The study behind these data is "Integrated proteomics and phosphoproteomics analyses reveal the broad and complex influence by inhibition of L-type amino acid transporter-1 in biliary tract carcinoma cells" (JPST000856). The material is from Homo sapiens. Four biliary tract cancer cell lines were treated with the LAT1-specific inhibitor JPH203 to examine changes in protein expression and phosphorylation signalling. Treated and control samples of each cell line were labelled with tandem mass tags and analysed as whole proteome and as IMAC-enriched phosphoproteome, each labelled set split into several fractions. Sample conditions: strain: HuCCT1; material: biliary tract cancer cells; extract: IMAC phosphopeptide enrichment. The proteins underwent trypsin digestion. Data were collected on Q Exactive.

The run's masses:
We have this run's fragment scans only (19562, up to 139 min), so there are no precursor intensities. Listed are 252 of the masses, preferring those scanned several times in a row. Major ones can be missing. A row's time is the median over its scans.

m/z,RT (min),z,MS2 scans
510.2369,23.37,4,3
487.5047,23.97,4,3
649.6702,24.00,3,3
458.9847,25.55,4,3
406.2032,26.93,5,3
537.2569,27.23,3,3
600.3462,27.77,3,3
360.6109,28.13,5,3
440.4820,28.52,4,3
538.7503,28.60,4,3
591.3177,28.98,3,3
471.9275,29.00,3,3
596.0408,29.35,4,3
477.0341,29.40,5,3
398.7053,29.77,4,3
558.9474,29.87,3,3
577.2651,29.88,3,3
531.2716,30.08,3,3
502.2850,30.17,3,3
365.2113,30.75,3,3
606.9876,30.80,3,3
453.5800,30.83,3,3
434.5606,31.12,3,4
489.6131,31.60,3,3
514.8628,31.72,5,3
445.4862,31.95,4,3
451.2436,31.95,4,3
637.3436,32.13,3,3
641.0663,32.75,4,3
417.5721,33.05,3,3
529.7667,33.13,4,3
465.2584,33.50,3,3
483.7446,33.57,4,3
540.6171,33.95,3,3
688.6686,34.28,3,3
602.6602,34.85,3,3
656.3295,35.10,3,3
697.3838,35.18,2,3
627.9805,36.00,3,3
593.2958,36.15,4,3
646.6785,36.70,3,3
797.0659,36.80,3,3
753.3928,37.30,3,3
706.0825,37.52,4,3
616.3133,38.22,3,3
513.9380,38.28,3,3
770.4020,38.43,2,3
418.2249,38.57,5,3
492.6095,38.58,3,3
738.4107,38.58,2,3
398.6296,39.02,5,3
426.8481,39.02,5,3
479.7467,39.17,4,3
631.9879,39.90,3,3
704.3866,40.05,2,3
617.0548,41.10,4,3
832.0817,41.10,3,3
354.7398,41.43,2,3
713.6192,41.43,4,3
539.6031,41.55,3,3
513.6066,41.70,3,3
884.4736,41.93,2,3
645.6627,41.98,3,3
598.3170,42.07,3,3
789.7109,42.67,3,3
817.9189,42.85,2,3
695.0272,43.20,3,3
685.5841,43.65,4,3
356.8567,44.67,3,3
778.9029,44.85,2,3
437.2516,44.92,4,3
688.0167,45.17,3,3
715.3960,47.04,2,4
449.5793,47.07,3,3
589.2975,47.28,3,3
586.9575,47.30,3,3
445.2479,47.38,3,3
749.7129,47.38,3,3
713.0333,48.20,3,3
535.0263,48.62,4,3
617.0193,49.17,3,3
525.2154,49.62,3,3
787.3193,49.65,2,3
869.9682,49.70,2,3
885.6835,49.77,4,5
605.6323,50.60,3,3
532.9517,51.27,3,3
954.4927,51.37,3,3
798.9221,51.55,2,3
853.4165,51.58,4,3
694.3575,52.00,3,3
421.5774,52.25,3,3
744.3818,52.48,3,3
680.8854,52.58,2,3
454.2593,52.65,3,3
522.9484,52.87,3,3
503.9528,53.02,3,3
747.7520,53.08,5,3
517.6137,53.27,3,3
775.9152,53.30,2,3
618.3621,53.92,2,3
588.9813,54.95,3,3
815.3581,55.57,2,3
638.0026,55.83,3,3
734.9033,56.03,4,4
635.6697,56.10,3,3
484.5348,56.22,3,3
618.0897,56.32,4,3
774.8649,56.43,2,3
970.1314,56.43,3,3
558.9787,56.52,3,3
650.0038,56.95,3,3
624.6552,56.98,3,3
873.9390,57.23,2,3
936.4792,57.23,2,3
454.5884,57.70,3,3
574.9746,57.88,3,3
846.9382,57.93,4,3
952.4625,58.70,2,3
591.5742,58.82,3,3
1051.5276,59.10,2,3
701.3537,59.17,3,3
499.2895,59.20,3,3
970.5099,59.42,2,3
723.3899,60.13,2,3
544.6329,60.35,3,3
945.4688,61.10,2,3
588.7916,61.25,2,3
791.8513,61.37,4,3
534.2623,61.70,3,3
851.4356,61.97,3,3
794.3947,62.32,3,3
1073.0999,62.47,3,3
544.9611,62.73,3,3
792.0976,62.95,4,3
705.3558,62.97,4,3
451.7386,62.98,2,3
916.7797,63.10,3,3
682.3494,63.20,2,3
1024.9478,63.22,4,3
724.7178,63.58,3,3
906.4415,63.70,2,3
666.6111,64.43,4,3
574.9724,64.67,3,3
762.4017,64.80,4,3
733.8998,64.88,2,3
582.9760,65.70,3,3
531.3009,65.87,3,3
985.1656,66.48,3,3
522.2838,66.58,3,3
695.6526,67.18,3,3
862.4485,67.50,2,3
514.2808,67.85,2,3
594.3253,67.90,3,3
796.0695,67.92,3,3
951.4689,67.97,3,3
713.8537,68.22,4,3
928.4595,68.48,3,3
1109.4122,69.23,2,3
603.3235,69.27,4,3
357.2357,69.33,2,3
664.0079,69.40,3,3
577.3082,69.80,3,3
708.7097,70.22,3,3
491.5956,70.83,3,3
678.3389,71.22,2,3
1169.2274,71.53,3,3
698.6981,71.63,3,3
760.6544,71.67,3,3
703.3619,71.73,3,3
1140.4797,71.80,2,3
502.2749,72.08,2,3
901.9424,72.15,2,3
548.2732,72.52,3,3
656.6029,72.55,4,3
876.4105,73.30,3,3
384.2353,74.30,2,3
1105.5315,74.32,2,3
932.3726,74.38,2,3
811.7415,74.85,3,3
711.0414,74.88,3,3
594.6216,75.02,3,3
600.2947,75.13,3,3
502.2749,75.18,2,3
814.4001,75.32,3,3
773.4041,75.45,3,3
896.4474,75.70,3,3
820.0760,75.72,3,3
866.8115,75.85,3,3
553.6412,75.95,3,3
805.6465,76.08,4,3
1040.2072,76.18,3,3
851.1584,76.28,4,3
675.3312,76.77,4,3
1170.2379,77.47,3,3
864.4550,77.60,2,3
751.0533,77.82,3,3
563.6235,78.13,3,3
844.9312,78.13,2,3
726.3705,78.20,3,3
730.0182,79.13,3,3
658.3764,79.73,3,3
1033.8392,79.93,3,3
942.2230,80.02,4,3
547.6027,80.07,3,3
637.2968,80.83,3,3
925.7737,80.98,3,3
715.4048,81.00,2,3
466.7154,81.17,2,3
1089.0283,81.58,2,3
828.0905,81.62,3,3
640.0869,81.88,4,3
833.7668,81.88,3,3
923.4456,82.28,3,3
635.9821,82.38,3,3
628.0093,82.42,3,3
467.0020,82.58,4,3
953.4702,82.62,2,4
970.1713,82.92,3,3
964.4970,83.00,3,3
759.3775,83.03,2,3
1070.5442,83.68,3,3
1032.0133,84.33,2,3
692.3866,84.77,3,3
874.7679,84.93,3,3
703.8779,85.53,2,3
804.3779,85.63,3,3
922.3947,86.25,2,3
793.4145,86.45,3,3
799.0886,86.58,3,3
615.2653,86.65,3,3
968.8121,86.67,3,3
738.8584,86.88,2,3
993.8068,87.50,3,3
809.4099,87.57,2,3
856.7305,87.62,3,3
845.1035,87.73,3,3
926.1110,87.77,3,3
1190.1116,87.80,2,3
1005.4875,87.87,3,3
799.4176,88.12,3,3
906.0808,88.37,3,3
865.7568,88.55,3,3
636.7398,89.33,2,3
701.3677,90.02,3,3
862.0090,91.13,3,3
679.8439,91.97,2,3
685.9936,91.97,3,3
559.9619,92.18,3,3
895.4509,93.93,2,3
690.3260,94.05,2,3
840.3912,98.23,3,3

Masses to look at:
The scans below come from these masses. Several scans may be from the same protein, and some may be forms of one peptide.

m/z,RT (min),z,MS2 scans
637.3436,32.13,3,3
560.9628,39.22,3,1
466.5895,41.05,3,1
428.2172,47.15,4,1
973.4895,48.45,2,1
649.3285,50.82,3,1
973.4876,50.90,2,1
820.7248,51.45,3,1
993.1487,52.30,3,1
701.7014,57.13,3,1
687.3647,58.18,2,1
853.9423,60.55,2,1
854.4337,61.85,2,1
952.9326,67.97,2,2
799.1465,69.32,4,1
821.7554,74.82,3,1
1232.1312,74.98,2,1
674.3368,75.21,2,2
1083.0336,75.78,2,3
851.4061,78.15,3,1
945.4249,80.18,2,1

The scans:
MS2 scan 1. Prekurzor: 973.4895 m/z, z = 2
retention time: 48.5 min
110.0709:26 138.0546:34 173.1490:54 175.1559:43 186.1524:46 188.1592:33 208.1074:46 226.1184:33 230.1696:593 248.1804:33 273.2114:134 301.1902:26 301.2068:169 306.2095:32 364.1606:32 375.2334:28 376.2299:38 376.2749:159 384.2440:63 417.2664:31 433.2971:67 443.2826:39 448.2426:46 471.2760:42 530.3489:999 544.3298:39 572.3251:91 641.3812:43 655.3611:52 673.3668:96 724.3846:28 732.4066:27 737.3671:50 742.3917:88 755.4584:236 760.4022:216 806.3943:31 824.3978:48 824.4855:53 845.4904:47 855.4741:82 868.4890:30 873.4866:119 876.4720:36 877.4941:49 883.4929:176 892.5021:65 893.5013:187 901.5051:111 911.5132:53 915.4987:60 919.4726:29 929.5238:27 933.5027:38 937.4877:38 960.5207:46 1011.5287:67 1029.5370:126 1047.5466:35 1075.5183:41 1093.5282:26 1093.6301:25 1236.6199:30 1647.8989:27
Likeliest peptide: (tmt)-AM(ox)STTSISS(ph)PQPGK(tmt) (95%); alternatively (tmt)-AM(ox)STTSIS(ph)SPQPGK(tmt) (5%)
The peaks do not settle the modification site.
Matched peaks (best match): intact tag 230.1696 | a1 273.2114 | b1 301.2068 | y1 376.2749 | b2-CH4SO 384.2440 | y2 433.2971 | b2 448.2426 | b3-CH4SO 471.2760 | y3 530.3489 | b4-CH4SO 572.3251 | y4-NH3 641.3812 | b5-CH4SO 673.3668 | b5 737.3671 | y5 755.4584 | b6-CH4SO 760.4022 | b6-H2O 806.3943 | b6 824.3978 | y6-H3PO4 824.4855 | b7-CH4SO 873.4866 | y7-H3PO4 911.5132 | b7-H2O 919.4726 | b7 937.4877 | b8-CH4SO 960.5207 | b9-H3PO4 1093.5282

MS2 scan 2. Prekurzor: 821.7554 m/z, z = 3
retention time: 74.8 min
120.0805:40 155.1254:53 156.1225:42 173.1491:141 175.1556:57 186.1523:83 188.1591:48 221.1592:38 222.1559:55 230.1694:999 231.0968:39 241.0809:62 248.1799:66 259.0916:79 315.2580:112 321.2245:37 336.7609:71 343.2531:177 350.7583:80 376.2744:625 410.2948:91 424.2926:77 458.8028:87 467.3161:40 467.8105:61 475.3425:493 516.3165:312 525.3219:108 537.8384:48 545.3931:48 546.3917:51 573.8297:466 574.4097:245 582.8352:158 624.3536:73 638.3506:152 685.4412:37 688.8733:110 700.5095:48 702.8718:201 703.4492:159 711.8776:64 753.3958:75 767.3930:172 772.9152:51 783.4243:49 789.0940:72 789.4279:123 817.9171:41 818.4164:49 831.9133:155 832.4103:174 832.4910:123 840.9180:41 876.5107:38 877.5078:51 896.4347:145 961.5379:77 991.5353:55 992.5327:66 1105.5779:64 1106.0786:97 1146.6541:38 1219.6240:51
Likeliest peptide: (tmt)-LK(tmt)FS(ph)DDEEEEEVVK(tmt) (99%)
Matched peaks: Imm-F 120.0805 | intact tag 230.1694 | int(EE-CO) 231.0968 | int(EE-H2O) 241.0809 | int(EE) 259.0916 | a1 315.2580 | b1 343.2531 | b2(2+) 350.7583 | y1 376.2744 | b3(2+) 424.2926 | b4-H3PO4(2+) 458.8028 | y2 475.3425 | b5-H3PO4(2+) 516.3165 | b6-H3PO4(2+) 573.8297 | y3 574.4097 | b7-H3PO4(2+) 638.3506 | y4-H2O 685.4412 | b2 700.5095 | b8-H3PO4(2+) 702.8718 | y4 703.4492 | b9-H3PO4(2+) 767.3930 | prec-H3PO4(3+) 789.0940 | prec-H3PO4(3+) M+1 789.4279 | b10-H3PO4(2+) 831.9133 | b10-H3PO4(2+) M+1 832.4103 | y5 832.4910 | b11-H3PO4(2+) 896.4347 | y6 961.5379 | b6-H3PO4 1146.6541 | y8 1219.6240

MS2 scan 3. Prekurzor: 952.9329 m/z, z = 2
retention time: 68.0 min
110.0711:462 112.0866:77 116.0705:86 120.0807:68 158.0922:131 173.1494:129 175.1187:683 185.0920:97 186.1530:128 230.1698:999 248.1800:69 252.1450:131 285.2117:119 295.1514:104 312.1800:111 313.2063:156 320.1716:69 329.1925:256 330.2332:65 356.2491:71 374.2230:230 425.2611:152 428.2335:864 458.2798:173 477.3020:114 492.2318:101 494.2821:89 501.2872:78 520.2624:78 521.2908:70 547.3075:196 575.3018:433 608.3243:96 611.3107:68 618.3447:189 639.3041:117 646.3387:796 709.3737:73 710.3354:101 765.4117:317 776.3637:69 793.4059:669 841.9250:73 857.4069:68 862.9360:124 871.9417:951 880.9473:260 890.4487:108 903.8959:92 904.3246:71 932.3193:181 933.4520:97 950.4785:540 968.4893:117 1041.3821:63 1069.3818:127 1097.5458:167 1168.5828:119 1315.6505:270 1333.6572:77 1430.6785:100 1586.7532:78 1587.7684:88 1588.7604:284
Likeliest peptide: (tmt)-M(ox)DFAFPGSTNS(ph)LHR (98%)
Matched peaks: Imm-H 110.0711 | Imm-R-NH3 112.0866 | Imm-F 120.0807 | y1-NH3 158.0922 | y1 175.1187 | intact tag 230.1698 | y2-NH3 295.1514 | y2 312.1800 | y3 425.2611 | b2-CH4SO 428.2335 | b2 492.2318 | y4-H3PO4 494.2821 | b3-CH4SO 575.3018 | y5-H3PO4 608.3243 | a3 611.3107 | b3 639.3041 | b4-CH4SO 646.3387 | y6-H3PO4 709.3737 | b4 710.3354 | b5-CH4SO 793.4059 | b5 857.4069 | y9-H3PO4 950.4785 | y10-H3PO4 1097.5458 | y11-H3PO4 1168.5828 | y12-H3PO4 1315.6505 | y13-H3PO4 1430.6785

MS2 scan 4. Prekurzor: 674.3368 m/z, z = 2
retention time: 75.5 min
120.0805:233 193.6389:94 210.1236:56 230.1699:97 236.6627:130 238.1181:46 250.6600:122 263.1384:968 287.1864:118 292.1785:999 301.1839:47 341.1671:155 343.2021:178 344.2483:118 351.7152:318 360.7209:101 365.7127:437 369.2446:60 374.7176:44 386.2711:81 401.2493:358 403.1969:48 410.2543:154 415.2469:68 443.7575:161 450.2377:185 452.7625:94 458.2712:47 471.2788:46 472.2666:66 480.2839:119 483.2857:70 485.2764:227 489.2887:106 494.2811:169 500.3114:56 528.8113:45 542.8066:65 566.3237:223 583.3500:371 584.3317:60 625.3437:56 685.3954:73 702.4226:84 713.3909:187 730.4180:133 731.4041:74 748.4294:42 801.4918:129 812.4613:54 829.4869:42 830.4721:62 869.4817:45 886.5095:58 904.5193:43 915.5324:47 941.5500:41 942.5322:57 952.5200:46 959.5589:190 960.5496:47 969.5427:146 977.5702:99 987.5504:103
Likeliest peptide: (tmt)-RNTFVGT(ph)PF (80%); alternatively (tmt)-RNT(ph)FVGTPF (20%)
The peaks do not settle the modification site.
Matched peaks (best match): Imm-F 120.0805 | intact tag 230.1699 | y2 263.1384 | b4-H2O(2+) 365.7127 | b4(2+) 374.7176 | b1 386.2711 | y4-H3PO4 403.1969 | b5-H2O(2+) 415.2469 | b6-H2O(2+) 443.7575 | b6(2+) 452.7625 | b2-NH3 483.2857 | b7-H3PO4(2+) 494.2811 | b2 500.3114 | b8-H3PO4(2+) 542.8066 | b3-H2O 583.3500 | b3-NH3 584.3317 | prec-H3PO4(2+) 625.3437 | b4-H2O 730.4180 | b4-NH3 731.4041 | b4 748.4294 | b5-H2O 829.4869 | b5-NH3 830.4721 | b6-H2O 886.5095 | b6 904.5193 | b7-H3PO4 987.5504

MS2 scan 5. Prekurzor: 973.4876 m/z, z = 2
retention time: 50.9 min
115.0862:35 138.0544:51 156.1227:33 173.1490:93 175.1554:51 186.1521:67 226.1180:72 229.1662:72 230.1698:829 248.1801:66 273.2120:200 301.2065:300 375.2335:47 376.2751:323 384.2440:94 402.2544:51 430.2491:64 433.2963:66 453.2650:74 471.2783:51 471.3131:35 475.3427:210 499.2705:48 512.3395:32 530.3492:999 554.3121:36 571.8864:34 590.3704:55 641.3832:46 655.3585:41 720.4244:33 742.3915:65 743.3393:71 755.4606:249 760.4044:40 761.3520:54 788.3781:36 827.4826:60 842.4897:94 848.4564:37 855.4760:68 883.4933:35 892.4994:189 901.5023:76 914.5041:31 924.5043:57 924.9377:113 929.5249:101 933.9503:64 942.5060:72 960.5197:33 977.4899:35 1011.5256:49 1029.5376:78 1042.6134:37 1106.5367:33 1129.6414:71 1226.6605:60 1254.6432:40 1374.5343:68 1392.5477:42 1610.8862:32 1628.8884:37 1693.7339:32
Likeliest peptide: (tmt)-AM(ox)S(ph)TTSISSPQPGK(tmt) (40%); alternatively (tmt)-AM(ox)ST(ph)TSISSPQPGK(tmt) (30%); alternatively (tmt)-AM(ox)STT(ph)SISSPQPGK(tmt) (25%)
The peaks do not settle the modification site.
Matched peaks (best match): intact tag 230.1698 | a1 273.2120 | b1 301.2065 | y1 376.2751 | b2-CH4SO 384.2440 | y2 433.2963 | y3-H2O 512.3395 | y3 530.3492 | y4-NH3 641.3832 | y5 755.4606 | y6 842.4897 | prec-H3PO4(2+) 924.5043 | y7 929.5249 | y8 1042.6134 | y9 1129.6414

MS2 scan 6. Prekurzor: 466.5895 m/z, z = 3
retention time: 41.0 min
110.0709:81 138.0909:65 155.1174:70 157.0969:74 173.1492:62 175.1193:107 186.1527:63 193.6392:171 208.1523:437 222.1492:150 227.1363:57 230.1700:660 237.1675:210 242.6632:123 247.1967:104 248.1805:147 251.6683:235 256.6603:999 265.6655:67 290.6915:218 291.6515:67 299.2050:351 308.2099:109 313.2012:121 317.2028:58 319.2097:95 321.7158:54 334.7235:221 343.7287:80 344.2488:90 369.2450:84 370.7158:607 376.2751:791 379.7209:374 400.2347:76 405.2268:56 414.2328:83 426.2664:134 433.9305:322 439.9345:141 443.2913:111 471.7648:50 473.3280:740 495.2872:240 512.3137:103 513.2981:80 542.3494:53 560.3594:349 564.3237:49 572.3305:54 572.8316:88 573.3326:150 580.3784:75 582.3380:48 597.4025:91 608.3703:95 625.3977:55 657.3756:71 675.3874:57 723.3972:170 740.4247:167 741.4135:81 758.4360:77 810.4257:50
Likeliest peptide: (tmt)-RGS(ph)IDSPK(tmt) (98%)
Matched peaks: b1(2+) 193.6392 | b2(2+) 222.1492 | intact tag 230.1700 | y2(2+) 237.1675 | b3-H3PO4(2+) 256.6603 | b4-H3PO4(2+) 313.2012 | b5-H3PO4(2+) 370.7158 | y1 376.2751 | b6-H3PO4(2+) 414.2328 | b2-NH3 426.2664 | prec-H3PO4(3+) 433.9305 | b2 443.2913 | y2 473.3280 | b3-H3PO4 512.3137 | y3-H2O 542.3494 | y3 560.3594 | b4-H3PO4 625.3977 | y4-H2O 657.3756 | y4 675.3874 | b5-H3PO4 740.4247

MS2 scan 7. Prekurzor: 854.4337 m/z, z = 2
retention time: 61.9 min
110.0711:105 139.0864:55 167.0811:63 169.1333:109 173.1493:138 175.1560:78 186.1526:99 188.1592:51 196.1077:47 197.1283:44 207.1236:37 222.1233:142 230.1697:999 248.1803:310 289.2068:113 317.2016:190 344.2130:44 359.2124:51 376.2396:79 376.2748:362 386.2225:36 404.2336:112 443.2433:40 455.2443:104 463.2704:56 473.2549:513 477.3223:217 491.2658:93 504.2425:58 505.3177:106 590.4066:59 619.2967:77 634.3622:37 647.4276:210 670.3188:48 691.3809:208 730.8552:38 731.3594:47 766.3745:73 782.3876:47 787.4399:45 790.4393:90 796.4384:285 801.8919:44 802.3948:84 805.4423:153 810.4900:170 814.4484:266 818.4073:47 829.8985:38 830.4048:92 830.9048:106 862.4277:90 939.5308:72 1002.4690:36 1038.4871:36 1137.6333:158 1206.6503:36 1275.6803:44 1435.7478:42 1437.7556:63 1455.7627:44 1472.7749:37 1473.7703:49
Likeliest peptide: (tmt)-SSSPT(ph)Q(deam)YGLTK(tmt) (85%)
Matched peaks: intact tag 230.1697 | a1 289.2068 | b1 317.2016 | a2 376.2396 | y1 376.2748 | b2-H2O 386.2225 | b2 404.2336 | a3 463.2704 | b3-H2O 473.2549 | y2 477.3223 | b3 491.2658 | y3 590.4066 | y4 647.4276 | prec-H3PO4(2+) 805.4423 | y5 810.4900 | y6 939.5308 | y9-H3PO4 1206.6503

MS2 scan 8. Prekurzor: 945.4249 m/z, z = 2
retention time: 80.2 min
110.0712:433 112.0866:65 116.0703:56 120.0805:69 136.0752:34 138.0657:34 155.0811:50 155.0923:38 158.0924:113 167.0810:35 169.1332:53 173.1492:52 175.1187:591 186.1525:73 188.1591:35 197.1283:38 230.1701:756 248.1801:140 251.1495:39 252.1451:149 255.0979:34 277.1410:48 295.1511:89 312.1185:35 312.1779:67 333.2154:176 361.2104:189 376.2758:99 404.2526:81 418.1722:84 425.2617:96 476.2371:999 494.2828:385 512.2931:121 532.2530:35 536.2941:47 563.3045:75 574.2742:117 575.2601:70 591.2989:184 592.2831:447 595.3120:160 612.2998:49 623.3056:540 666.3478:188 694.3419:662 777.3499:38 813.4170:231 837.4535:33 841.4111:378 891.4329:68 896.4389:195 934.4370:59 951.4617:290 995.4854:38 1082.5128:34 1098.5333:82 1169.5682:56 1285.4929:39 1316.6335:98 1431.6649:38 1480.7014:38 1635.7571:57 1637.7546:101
Against scan 3, the neutral mass is about 15.02 Da lighter. Recurring here: that scan's y1, y2 and y3.
Likeliest peptide: (tmt)-MDFAFPGST(ph)N(deam)SLHR (90%)
Matched peaks: Imm-H 110.0712 | Imm-R-NH3 112.0866 | Imm-F 120.0805 | int(PG) 155.0811 | y1-NH3 158.0924 | y1 175.1187 | intact tag 230.1701 | int(LH) 251.1495 | y2-NH3 295.1511 | y2 312.1779 | a1 333.2154 | b1 361.2104 | y3 425.2617 | b2 476.2371 | y4-H2O 494.2828 | y4 512.2931 | a3 595.3120 | b3 623.3056 | a4 666.3478 | b4 694.3419 | a5 813.4170 | b5 841.4111 | prec-H3PO4(2+) 896.4389 | y9-H3PO4 951.4617 | b7 995.4854 | b8 1082.5128 | y10-H3PO4 1098.5333 | y11-H3PO4 1169.5682 | y12-H3PO4 1316.6335 | y13-H3PO4 1431.6649 | b12-H3PO4 1480.7014

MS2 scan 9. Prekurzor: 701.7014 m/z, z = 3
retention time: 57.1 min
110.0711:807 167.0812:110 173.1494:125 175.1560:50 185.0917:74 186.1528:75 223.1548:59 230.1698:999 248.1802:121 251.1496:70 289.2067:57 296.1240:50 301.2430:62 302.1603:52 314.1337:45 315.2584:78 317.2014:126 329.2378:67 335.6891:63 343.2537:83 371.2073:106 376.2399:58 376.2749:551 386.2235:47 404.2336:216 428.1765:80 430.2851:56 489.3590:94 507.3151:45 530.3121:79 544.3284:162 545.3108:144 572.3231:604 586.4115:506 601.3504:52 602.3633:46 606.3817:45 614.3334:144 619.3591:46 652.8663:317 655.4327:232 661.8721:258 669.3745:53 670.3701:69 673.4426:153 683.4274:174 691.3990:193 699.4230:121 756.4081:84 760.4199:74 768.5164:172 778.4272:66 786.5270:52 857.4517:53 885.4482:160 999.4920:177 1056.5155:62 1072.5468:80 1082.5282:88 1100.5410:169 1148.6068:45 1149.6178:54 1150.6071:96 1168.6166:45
Likeliest peptide: (tmt)-SSPAPSENTHIS(ph)PLK(tmt) (90%); alternatively (tmt)-SSPAPSENT(ph)HISPLK(tmt) (5%)
The peaks do not settle the modification site.
Matched peaks (best match): Imm-H 110.0711 | int(SP-H2O) 167.0812 | int(SP) 185.0917 | int(HI-CO) 223.1548 | intact tag 230.1698 | int(HI) 251.1496 | a1 289.2067 | int(PSE-H2O) 296.1240 | int(PSE) 314.1337 | b1 317.2014 | a2 376.2399 | y1 376.2749 | b2-H2O 386.2235 | b2 404.2336 | int(PSEN) 428.1765 | y2 489.3590 | a4 544.3284 | b4 572.3231 | y3 586.4115 | y4-H3PO4 655.4327 | b5 669.3745 | b6 756.4081 | y5-H3PO4 768.5164 | a7 857.4517 | b7 885.4482 | b8 999.4920 | a9 1072.5468 | b9-H2O 1082.5282 | b9 1100.5410

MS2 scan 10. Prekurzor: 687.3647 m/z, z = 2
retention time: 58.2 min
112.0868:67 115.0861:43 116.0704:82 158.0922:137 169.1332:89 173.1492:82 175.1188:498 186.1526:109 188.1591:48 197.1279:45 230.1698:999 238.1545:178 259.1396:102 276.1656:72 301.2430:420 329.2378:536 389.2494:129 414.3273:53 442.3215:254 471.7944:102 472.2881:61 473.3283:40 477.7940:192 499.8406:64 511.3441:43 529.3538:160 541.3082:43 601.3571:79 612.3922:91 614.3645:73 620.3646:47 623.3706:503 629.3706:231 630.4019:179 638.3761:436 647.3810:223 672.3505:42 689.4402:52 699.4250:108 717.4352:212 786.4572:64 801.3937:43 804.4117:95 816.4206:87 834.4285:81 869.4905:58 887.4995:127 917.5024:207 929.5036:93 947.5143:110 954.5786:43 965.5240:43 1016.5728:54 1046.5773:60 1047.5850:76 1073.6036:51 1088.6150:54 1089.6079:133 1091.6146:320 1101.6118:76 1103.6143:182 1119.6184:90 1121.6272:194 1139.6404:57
Likeliest peptide: (tmt)-VLSTSST(ph)LTR (85%); alternatively (tmt)-VLSTSS(ph)TLTR (10%)
The peaks do not settle the modification site.
Matched peaks (best match): Imm-R-NH3 112.0868 | y1-NH3 158.0922 | y1 175.1188 | intact tag 230.1698 | y2-NH3 259.1396 | y2 276.1656 | a1 301.2430 | b1 329.2378 | y3 389.2494 | a2 414.3273 | b2 442.3215 | y4-H3PO4 472.2881 | b3-H2O 511.3441 | b3 529.3538 | b4-H2O 612.3922 | b4 630.4019 | prec-H3PO4(2+) 638.3761 | a5 689.4402 | b5-H2O 699.4250 | b5 717.4352 | b6-H2O 786.4572 | y8-H3PO4 834.4285 | b7-H3PO4 887.4995 | y9-H3PO4 947.5143

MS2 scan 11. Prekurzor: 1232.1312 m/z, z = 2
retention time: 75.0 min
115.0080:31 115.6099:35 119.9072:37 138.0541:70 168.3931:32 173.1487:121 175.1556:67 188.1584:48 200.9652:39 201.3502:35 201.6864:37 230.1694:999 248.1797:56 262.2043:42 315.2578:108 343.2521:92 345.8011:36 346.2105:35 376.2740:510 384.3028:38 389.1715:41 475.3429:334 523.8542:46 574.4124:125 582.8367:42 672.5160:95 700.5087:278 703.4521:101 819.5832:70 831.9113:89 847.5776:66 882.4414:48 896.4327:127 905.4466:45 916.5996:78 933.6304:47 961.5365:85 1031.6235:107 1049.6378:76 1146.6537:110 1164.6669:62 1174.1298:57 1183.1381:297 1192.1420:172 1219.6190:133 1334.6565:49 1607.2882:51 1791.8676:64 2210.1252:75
The same neutral mass as scan 2, at another charge and at about the same time. Shared peaks include scan 2's b1, b2, y1, y2, y3, y4, y6 and y8.
Likeliest peptide: (tmt)-LK(tmt)FS(ph)DDEEEEEVVK(tmt) (99%)
Matched peaks: intact tag 230.1694 | a1 315.2578 | b1 343.2521 | y1 376.2740 | y2 475.3429 | y3 574.4124 | a2 672.5160 | b2 700.5087 | y4 703.4521 | a3 819.5832 | b10-H3PO4(2+) 831.9113 | b3 847.5776 | b11-H3PO4(2+) 896.4327 | b4-H3PO4 916.5996 | y6 961.5365 | b5-H3PO4 1031.6235 | b6-H3PO4 1146.6537 | prec-H3PO4(2+) 1183.1381 | y8 1219.6190 | y9 1334.6565 | b11-H3PO4 1791.8676

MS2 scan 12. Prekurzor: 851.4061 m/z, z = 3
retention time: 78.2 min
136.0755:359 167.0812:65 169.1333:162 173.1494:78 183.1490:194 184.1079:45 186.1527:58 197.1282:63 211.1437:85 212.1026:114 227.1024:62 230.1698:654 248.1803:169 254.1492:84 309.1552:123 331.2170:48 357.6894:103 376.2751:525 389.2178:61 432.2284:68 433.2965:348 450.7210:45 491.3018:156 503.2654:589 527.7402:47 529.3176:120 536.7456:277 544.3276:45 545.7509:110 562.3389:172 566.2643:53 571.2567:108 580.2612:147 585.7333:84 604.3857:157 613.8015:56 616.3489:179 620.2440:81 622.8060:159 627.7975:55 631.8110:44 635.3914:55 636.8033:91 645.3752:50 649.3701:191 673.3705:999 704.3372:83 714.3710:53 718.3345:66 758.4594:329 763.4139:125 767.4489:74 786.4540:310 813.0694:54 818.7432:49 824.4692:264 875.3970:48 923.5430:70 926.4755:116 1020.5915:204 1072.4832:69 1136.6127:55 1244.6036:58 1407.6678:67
Likeliest peptide: no reliable match

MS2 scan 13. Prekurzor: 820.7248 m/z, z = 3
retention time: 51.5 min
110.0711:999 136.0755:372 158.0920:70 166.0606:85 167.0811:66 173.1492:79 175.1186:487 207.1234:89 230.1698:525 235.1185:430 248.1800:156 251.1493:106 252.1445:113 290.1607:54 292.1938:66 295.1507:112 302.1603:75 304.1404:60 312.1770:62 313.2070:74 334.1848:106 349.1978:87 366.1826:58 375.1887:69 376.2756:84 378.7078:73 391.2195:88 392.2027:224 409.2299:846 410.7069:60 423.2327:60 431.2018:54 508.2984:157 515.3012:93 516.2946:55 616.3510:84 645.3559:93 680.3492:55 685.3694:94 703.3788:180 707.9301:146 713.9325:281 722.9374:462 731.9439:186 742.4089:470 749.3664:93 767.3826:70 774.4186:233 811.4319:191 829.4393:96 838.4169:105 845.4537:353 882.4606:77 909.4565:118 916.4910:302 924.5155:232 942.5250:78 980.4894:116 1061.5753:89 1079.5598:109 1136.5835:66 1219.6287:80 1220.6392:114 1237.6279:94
Likeliest peptide: (tmt)-M(ox)TTTSAAAYGTHLS(ph)PHVPHR (95%)
Matched peaks: Imm-H 110.0711 | Imm-Y 136.0755 | y1-NH3 158.0920 | y1 175.1186 | int(PH-CO) 207.1234 | intact tag 230.1698 | int(PH) 235.1185 | int(HL) 251.1493 | y2-NH3 295.1507 | y2 312.1770 | int(PHV) 334.1848 | y3-H2O 391.2195 | y3-NH3 392.2027 | y3 409.2299 | y4 508.2984 | b3-CH4SO 515.3012 | b4-CH4SO 616.3510 | y5 645.3559 | b4 680.3492 | b5-CH4SO 703.3788 | y6 742.4089 | b5-H2O 749.3664 | b5 767.3826 | b6-CH4SO 774.4186 | y7-H3PO4 811.4319 | b6 838.4169 | b7-CH4SO 845.4537 | b7 909.4565 | b8-CH4SO 916.4910 | y8-H3PO4 924.5155 | b8 980.4894 | y9-H3PO4 1061.5753 | b9-CH4SO 1079.5598 | b10-CH4SO 1136.5835 | b11-CH4SO 1237.6279

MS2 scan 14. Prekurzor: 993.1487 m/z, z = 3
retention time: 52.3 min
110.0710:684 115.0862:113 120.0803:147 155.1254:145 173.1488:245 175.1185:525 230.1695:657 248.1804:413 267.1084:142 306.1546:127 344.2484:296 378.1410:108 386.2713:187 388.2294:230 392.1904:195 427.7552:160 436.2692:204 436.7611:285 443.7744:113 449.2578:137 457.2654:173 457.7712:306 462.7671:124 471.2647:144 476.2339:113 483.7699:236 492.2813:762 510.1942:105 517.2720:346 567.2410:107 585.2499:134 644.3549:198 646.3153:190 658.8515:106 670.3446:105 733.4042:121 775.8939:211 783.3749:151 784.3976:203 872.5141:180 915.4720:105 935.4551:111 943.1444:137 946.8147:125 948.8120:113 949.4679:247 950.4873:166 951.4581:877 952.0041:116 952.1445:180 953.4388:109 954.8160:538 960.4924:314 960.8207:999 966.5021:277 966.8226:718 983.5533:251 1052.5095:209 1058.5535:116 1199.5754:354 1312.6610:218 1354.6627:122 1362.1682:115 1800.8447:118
Likeliest peptide: (tmt)-RTSSPRS(ph)PPSSSEIFTPAHEENVR (95%)
Matched peaks: Imm-H 110.0710 | Imm-F 120.0803 | y1 175.1185 | intact tag 230.1695 | int(HE) 267.1084 | int(PAH) 306.1546 | b1 386.2713 | y3 388.2294 | y6(2+) 392.1904 | b6-NH3(2+) 449.2578 | b6(2+) 457.7712 | y8(2+) 476.2339 | b7-H3PO4(2+) 492.2813 | int(HEEN) 510.1942 | y4 517.2720 | int(PPSSSE) 585.2499 | b4-NH3 644.3549 | y5 646.3153 | y6 783.3749 | b13-H3PO4(2+) 784.3976 | y8 951.4581 | prec-H3PO4(3+) 960.4924 | prec-H3PO4(3+) M+1 960.8207 | b7-H3PO4 983.5533 | y9 1052.5095 | y10 1199.5754 | y11 1312.6610

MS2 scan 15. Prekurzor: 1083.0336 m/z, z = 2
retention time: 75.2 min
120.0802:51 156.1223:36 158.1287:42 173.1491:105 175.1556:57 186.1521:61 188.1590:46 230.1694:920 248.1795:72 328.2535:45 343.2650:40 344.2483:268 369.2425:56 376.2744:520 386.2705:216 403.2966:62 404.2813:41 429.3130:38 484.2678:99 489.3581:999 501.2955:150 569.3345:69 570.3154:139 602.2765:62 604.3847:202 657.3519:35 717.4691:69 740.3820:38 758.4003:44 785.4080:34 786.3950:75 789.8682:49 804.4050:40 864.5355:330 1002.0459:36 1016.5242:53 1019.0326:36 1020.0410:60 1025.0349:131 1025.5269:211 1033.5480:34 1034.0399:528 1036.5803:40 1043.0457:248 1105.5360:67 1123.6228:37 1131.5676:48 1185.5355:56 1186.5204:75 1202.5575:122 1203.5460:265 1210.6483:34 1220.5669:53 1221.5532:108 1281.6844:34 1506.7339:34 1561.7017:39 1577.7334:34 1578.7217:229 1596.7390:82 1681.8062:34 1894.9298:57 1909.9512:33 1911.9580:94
Likeliest peptide: (tmt)-RNSS(ph)EASSGDFLDLK(tmt) via the M+1 peak (90%)
Matched peaks: Imm-F 120.0802 | intact tag 230.1694 | y1 376.2744 | b1 386.2705 | y2 489.3581 | b3-H2O 569.3345 | b3-NH3 570.3154 | y3 604.3847 | y4 717.4691 | y12-H3PO4(2+) 740.3820 | b5-H3PO4 785.4080 | y5 864.5355 | prec-H3PO4(2+) 1033.5480 | y7 1036.5803 | y8 1123.6228 | b10-H3PO4 1202.5575 | y9 1210.6483 | y10 1281.6844 | y12 1577.7334

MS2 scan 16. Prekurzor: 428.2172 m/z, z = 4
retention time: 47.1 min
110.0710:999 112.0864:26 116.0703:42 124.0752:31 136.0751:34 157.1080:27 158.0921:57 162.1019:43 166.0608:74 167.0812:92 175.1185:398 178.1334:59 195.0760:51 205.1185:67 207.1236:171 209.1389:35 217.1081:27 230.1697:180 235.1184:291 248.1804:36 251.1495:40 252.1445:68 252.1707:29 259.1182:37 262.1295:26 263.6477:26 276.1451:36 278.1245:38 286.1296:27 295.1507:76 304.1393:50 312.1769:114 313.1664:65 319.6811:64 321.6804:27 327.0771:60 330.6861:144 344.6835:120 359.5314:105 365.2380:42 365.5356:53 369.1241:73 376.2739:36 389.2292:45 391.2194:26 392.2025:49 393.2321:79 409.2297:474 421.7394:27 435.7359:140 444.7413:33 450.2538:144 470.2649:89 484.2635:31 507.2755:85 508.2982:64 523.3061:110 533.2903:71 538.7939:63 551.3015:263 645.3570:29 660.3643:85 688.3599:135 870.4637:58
Against scan 13, the neutral mass is about 750.31 Da lighter. Shared peaks include that scan's y1, y2, y3, y4 and y5.
Likeliest peptide: (tmt)-YGTHLS(ph)PHVPHR (99%)
Matched peaks: Imm-H 110.0710 | Imm-R-NH3 112.0864 | Imm-Y 136.0751 | y1-H2O 157.1080 | y1-NH3 158.0921 | y1 175.1185 | y3(2+) 205.1185 | int(PH-CO) 207.1236 | intact tag 230.1697 | int(PH) 235.1184 | int(HL) 251.1495 | y2-NH3 295.1507 | y2 312.1769 | b4(2+) 344.6835 | a1 365.2380 | y3-H2O 391.2194 | y3-NH3 392.2025 | b1 393.2321 | y3 409.2297 | b6-H3PO4(2+) 435.7359 | b2 450.2538 | b7-H3PO4(2+) 484.2635 | y4 508.2982 | a3 523.3061 | b3-H2O 533.2903 | b3 551.3015 | y5 645.3570 | a4 660.3643 | b4 688.3599 | b6-H3PO4 870.4637

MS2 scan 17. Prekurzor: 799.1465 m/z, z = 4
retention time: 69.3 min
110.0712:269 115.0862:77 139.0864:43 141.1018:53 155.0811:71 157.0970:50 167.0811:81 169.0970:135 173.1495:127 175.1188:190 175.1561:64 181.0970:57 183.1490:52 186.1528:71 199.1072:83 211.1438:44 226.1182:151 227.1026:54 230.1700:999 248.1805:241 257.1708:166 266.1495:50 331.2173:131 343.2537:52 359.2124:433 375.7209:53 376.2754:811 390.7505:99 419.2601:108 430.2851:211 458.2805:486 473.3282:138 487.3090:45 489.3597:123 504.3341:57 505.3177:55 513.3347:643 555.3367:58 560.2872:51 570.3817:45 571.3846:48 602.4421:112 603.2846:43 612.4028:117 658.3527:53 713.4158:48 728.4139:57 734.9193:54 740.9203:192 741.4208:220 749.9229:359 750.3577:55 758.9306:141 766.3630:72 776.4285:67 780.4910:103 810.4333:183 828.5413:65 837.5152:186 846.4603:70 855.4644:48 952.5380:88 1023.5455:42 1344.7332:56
Likeliest peptide: (tmt)-EVPWS(ph)PS(ph)AEK(tmt)ASPQEN(deam)GPAVHK(tmt) (55%); alternatively (tmt)-EVPWS(ph)PSAEK(tmt)AS(ph)PQENGPAVHK(tmt) via the M+1 peak (30%)
Matched peaks (best match): Imm-H 110.0712 | int(PA-CO) 141.1018 | int(GP) 155.0811 | int(PA) 169.0970 | int(PQ) 226.1182 | intact tag 230.1700 | y2(2+) 257.1708 | a1 331.2173 | b1 359.2124 | y1 376.2754 | y5(2+) 390.7505 | y6(2+) 419.2601 | a2 430.2851 | b2 458.2805 | int(EK(tmt)) 487.3090 | y2 513.3347 | b3 555.3367 | y3 612.4028 | y5 780.4910 | b5-H3PO4 810.4333 | y6 837.5152 | y7 952.5380

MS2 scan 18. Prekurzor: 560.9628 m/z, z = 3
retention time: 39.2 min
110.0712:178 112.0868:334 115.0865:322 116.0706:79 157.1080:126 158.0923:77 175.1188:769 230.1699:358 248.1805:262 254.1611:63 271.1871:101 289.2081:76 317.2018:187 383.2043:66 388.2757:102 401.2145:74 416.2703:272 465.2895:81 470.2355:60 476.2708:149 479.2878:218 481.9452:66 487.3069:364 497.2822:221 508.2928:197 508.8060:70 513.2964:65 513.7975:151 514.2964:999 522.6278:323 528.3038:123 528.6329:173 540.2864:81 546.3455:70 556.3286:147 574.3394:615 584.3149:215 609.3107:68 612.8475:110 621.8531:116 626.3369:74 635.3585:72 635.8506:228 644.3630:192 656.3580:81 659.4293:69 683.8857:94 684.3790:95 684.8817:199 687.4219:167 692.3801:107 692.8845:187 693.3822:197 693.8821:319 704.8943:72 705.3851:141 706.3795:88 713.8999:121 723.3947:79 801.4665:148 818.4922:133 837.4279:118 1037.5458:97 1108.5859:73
Likeliest peptide: (tmt)-SVASLNRS(ph)PERR (99%)
Matched peaks: Imm-R-NH3 112.0868 | y1-H2O 157.1080 | y1-NH3 158.0923 | y1 175.1188 | intact tag 230.1699 | a1 289.2081 | b1 317.2018 | int(PER) 383.2043 | a2 388.2757 | b2 416.2703 | b7(2+) 479.2878 | b3 487.3069 | b8-H3PO4(2+) 513.7975 | prec-H3PO4(3+) 528.3038 | y4-NH3 540.2864 | a4 546.3455 | b4-H2O 556.3286 | b4 574.3394 | y10-H3PO4(2+) 584.3149 | y5-H3PO4 626.3369 | a5 659.4293 | b5 687.4219 | b11-H3PO4(2+) 704.8943 | b6 801.4665

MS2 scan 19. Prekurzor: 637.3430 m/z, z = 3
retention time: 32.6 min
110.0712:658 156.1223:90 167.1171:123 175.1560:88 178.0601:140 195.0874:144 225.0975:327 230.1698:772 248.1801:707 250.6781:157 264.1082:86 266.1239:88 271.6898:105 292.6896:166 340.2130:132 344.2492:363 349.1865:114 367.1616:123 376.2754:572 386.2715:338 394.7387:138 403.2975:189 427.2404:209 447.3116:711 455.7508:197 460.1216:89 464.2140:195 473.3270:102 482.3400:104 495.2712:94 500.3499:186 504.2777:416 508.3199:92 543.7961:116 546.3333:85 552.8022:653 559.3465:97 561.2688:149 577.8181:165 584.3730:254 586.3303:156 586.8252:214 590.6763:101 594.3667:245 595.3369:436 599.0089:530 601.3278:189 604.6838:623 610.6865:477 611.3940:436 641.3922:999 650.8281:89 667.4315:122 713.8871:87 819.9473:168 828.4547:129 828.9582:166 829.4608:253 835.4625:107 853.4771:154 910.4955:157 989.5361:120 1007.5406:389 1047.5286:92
Likeliest peptide: (tmt)-RRS(ph)PPPGPDGHAK(tmt) (99%)
Matched peaks: Imm-H 110.0712 | int(GH) 195.0874 | intact tag 230.1698 | int(GHA) 266.1239 | b2(2+) 271.6898 | y3(2+) 292.6896 | int(PPPG) 349.1865 | int(PGPD) 367.1616 | y1 376.2754 | b1 386.2715 | y6(2+) 427.2404 | y2 447.3116 | y7(2+) 455.7508 | int(PPGPD) 464.2140 | y8-H2O(2+) 495.2712 | y8(2+) 504.2777 | y9-H2O(2+) 543.7961 | y9(2+) 552.8022 | int(PPPGPD) 561.2688 | y3 584.3730 | b9-H3PO4(2+) 586.3303 | y10(2+) 601.3278 | prec-H3PO4(3+) 604.6838 | b3-H3PO4 611.3940 | y4 641.3922 | y12-H3PO4(2+) 713.8871 | y6-H2O 835.4625 | y6 853.4771 | y7 910.4955 | y8-H2O 989.5361 | y8 1007.5406

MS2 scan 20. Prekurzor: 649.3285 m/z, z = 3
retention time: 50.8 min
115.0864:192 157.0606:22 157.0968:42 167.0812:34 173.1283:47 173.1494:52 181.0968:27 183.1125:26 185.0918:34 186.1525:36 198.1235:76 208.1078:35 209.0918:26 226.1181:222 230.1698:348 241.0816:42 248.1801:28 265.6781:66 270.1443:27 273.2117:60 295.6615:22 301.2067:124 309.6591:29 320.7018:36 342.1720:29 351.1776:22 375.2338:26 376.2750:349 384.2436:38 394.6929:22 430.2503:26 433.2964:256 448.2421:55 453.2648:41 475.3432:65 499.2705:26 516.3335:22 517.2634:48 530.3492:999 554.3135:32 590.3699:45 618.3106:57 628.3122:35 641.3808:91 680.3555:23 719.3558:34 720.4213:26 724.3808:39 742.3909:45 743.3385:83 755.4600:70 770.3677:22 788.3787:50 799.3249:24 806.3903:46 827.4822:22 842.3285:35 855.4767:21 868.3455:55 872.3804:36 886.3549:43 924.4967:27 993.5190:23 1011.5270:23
Same neutral mass as scan 1, at another charge, but 2 min later. A modification may sit on another residue here, which would move the fragments between the two sites. Recurring here: that scan's b1, b2, y1, y2, y3 and y5.
Likeliest peptide: (tmt)-AM(ox)S(ph)TTSISSPQPGK(tmt) (90%); alternatively (tmt)-AM(ox)ST(ph)TSISSPQPGK(tmt) (10%)
The peaks do not settle the modification site.
Matched peaks (best match): int(SP-CO) 157.0968 | int(SP-H2O) 167.0812 | int(SP) 185.0918 | int(PQ-CO) 198.1235 | int(PQ) 226.1181 | intact tag 230.1698 | y3(2+) 265.6781 | a1 273.2117 | b1 301.2067 | y1 376.2750 | b2-CH4SO 384.2436 | y2 433.2964 | b2 448.2421 | b3-H3PO4 517.2634 | y3 530.3492 | b4-H3PO4 618.3106 | y4-NH3 641.3808 | b5-H3PO4 719.3558 | y5 755.4600 | b5-H2O 799.3249 | b6-H3PO4 806.3903 | b6-H2O 886.3549

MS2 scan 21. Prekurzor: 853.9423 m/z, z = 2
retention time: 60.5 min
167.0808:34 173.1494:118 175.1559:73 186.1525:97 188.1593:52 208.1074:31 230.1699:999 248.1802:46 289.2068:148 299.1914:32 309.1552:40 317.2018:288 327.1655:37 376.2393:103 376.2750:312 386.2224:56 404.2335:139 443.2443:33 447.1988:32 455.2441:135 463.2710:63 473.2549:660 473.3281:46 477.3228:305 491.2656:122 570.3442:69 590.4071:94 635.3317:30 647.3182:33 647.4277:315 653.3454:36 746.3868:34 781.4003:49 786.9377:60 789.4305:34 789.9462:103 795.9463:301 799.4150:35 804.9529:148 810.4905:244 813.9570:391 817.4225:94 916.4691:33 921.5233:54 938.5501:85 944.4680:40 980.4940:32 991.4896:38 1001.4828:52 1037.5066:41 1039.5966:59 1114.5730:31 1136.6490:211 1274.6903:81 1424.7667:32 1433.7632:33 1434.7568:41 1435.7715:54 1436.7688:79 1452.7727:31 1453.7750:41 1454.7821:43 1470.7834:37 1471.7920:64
Relative to scan 7, the neutral mass is about 0.98 Da lighter. The peaks in common include scan 7's b1, b2, y1, y2, y3, y4 and y5. Shifted by that mass: scan 7's y6 to 938.5501.
Likeliest peptide: (tmt)-SSS(ph)PTQYGLTK(tmt) (98%)
Matched peaks: intact tag 230.1699 | a1 289.2068 | int(PTQ-H2O) 309.1552 | b1 317.2018 | int(PTQ) 327.1655 | a2 376.2393 | y1 376.2750 | b2-H2O 386.2224 | b2 404.2335 | b3-H3PO4 473.2549 | y2 477.3228 | y3 590.4071 | y4 647.4277 | b6-H3PO4 799.4150 | prec-H3PO4(2+) 804.9529 | y5 810.4905 | y6-NH3 921.5233 | y6 938.5501 | y7 1039.5966 | y8 1136.6490

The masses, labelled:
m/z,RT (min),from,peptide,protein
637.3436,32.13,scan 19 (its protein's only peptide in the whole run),(tmt)-RRS(ph)PPPGPDGHAK(tmt),WDR4 (rests on one peptide)
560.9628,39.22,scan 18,(tmt)-SVASLNRS(ph)PERR,PTPN13
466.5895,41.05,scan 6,(tmt)-RGS(ph)IDSPK(tmt),HIVEP1
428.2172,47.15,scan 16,(tmt)-YGTHLS(ph)PHVPHR,ITGB4
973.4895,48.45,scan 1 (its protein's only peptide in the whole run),(tmt)-AM(ox)STTSISS(ph)PQPGK(tmt) (site uncertain),DBNL (rests on one peptide)
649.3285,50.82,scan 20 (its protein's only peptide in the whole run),(tmt)-AM(ox)S(ph)TTSISSPQPGK(tmt) (site uncertain),DBNL (rests on one peptide)
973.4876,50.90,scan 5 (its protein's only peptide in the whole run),(tmt)-AM(ox)S(ph)TTSISSPQPGK(tmt) (site uncertain),DBNL (rests on one peptide)
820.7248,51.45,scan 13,(tmt)-M(ox)TTTSAAAYGTHLS(ph)PHVPHR,ITGB4
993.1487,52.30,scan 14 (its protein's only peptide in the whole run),(tmt)-RTSSPRS(ph)PPSSSEIFTPAHEENVR,MCRIP1 (rests on one peptide)
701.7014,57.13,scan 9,(tmt)-SSPAPSENTHIS(ph)PLK(tmt) (site uncertain),HIVEP1
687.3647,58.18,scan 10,(tmt)-VLSTSST(ph)LTR (site uncertain),ITGB4
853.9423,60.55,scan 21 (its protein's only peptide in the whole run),(tmt)-SSS(ph)PTQYGLTK(tmt),MAP3K20 (rests on one peptide)
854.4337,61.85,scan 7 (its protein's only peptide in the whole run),(tmt)-SSSPT(ph)Q(deam)YGLTK(tmt),MAP3K20 (rests on one peptide)
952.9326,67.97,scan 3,(tmt)-M(ox)DFAFPGSTNS(ph)LHR,ITGB4
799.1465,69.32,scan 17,(tmt)-EVPWS(ph)PS(ph)AEK(tmt)ASPQEN(deam)GPAVHK(tmt) (modification uncertain),PRRC2B
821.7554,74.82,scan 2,(tmt)-LK(tmt)FS(ph)DDEEEEEVVK(tmt),PRRC2B
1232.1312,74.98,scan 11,(tmt)-LK(tmt)FS(ph)DDEEEEEVVK(tmt),PRRC2B
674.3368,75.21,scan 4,(tmt)-RNTFVGT(ph)PF (site uncertain),STK24 (or a close relative)
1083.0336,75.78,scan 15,(tmt)-RNSS(ph)EASSGDFLDLK(tmt) via the M+1 peak,JPT1
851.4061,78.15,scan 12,no label,-
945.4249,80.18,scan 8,(tmt)-MDFAFPGST(ph)N(deam)SLHR,ITGB4

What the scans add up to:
- Scans 2, 11 and 17: 2 peptides of Protein PRRC2B (PRRC2B, Q5JSZ5). These scans cover residues 385-398 and 552-573 of its 2229 residues.
- Scans 3, 8, 10, 13 and 16: 4 peptides of Integrin beta-4 (ITGB4, P16144). These scans cover residues 1447-1490 of its 1822 residues.
- Scans 6 and 9: 2 peptides of Zinc finger protein 40 (HIVEP1, P15822). These scans cover residues 777-784 and 1873-1887 of its 2718 residues.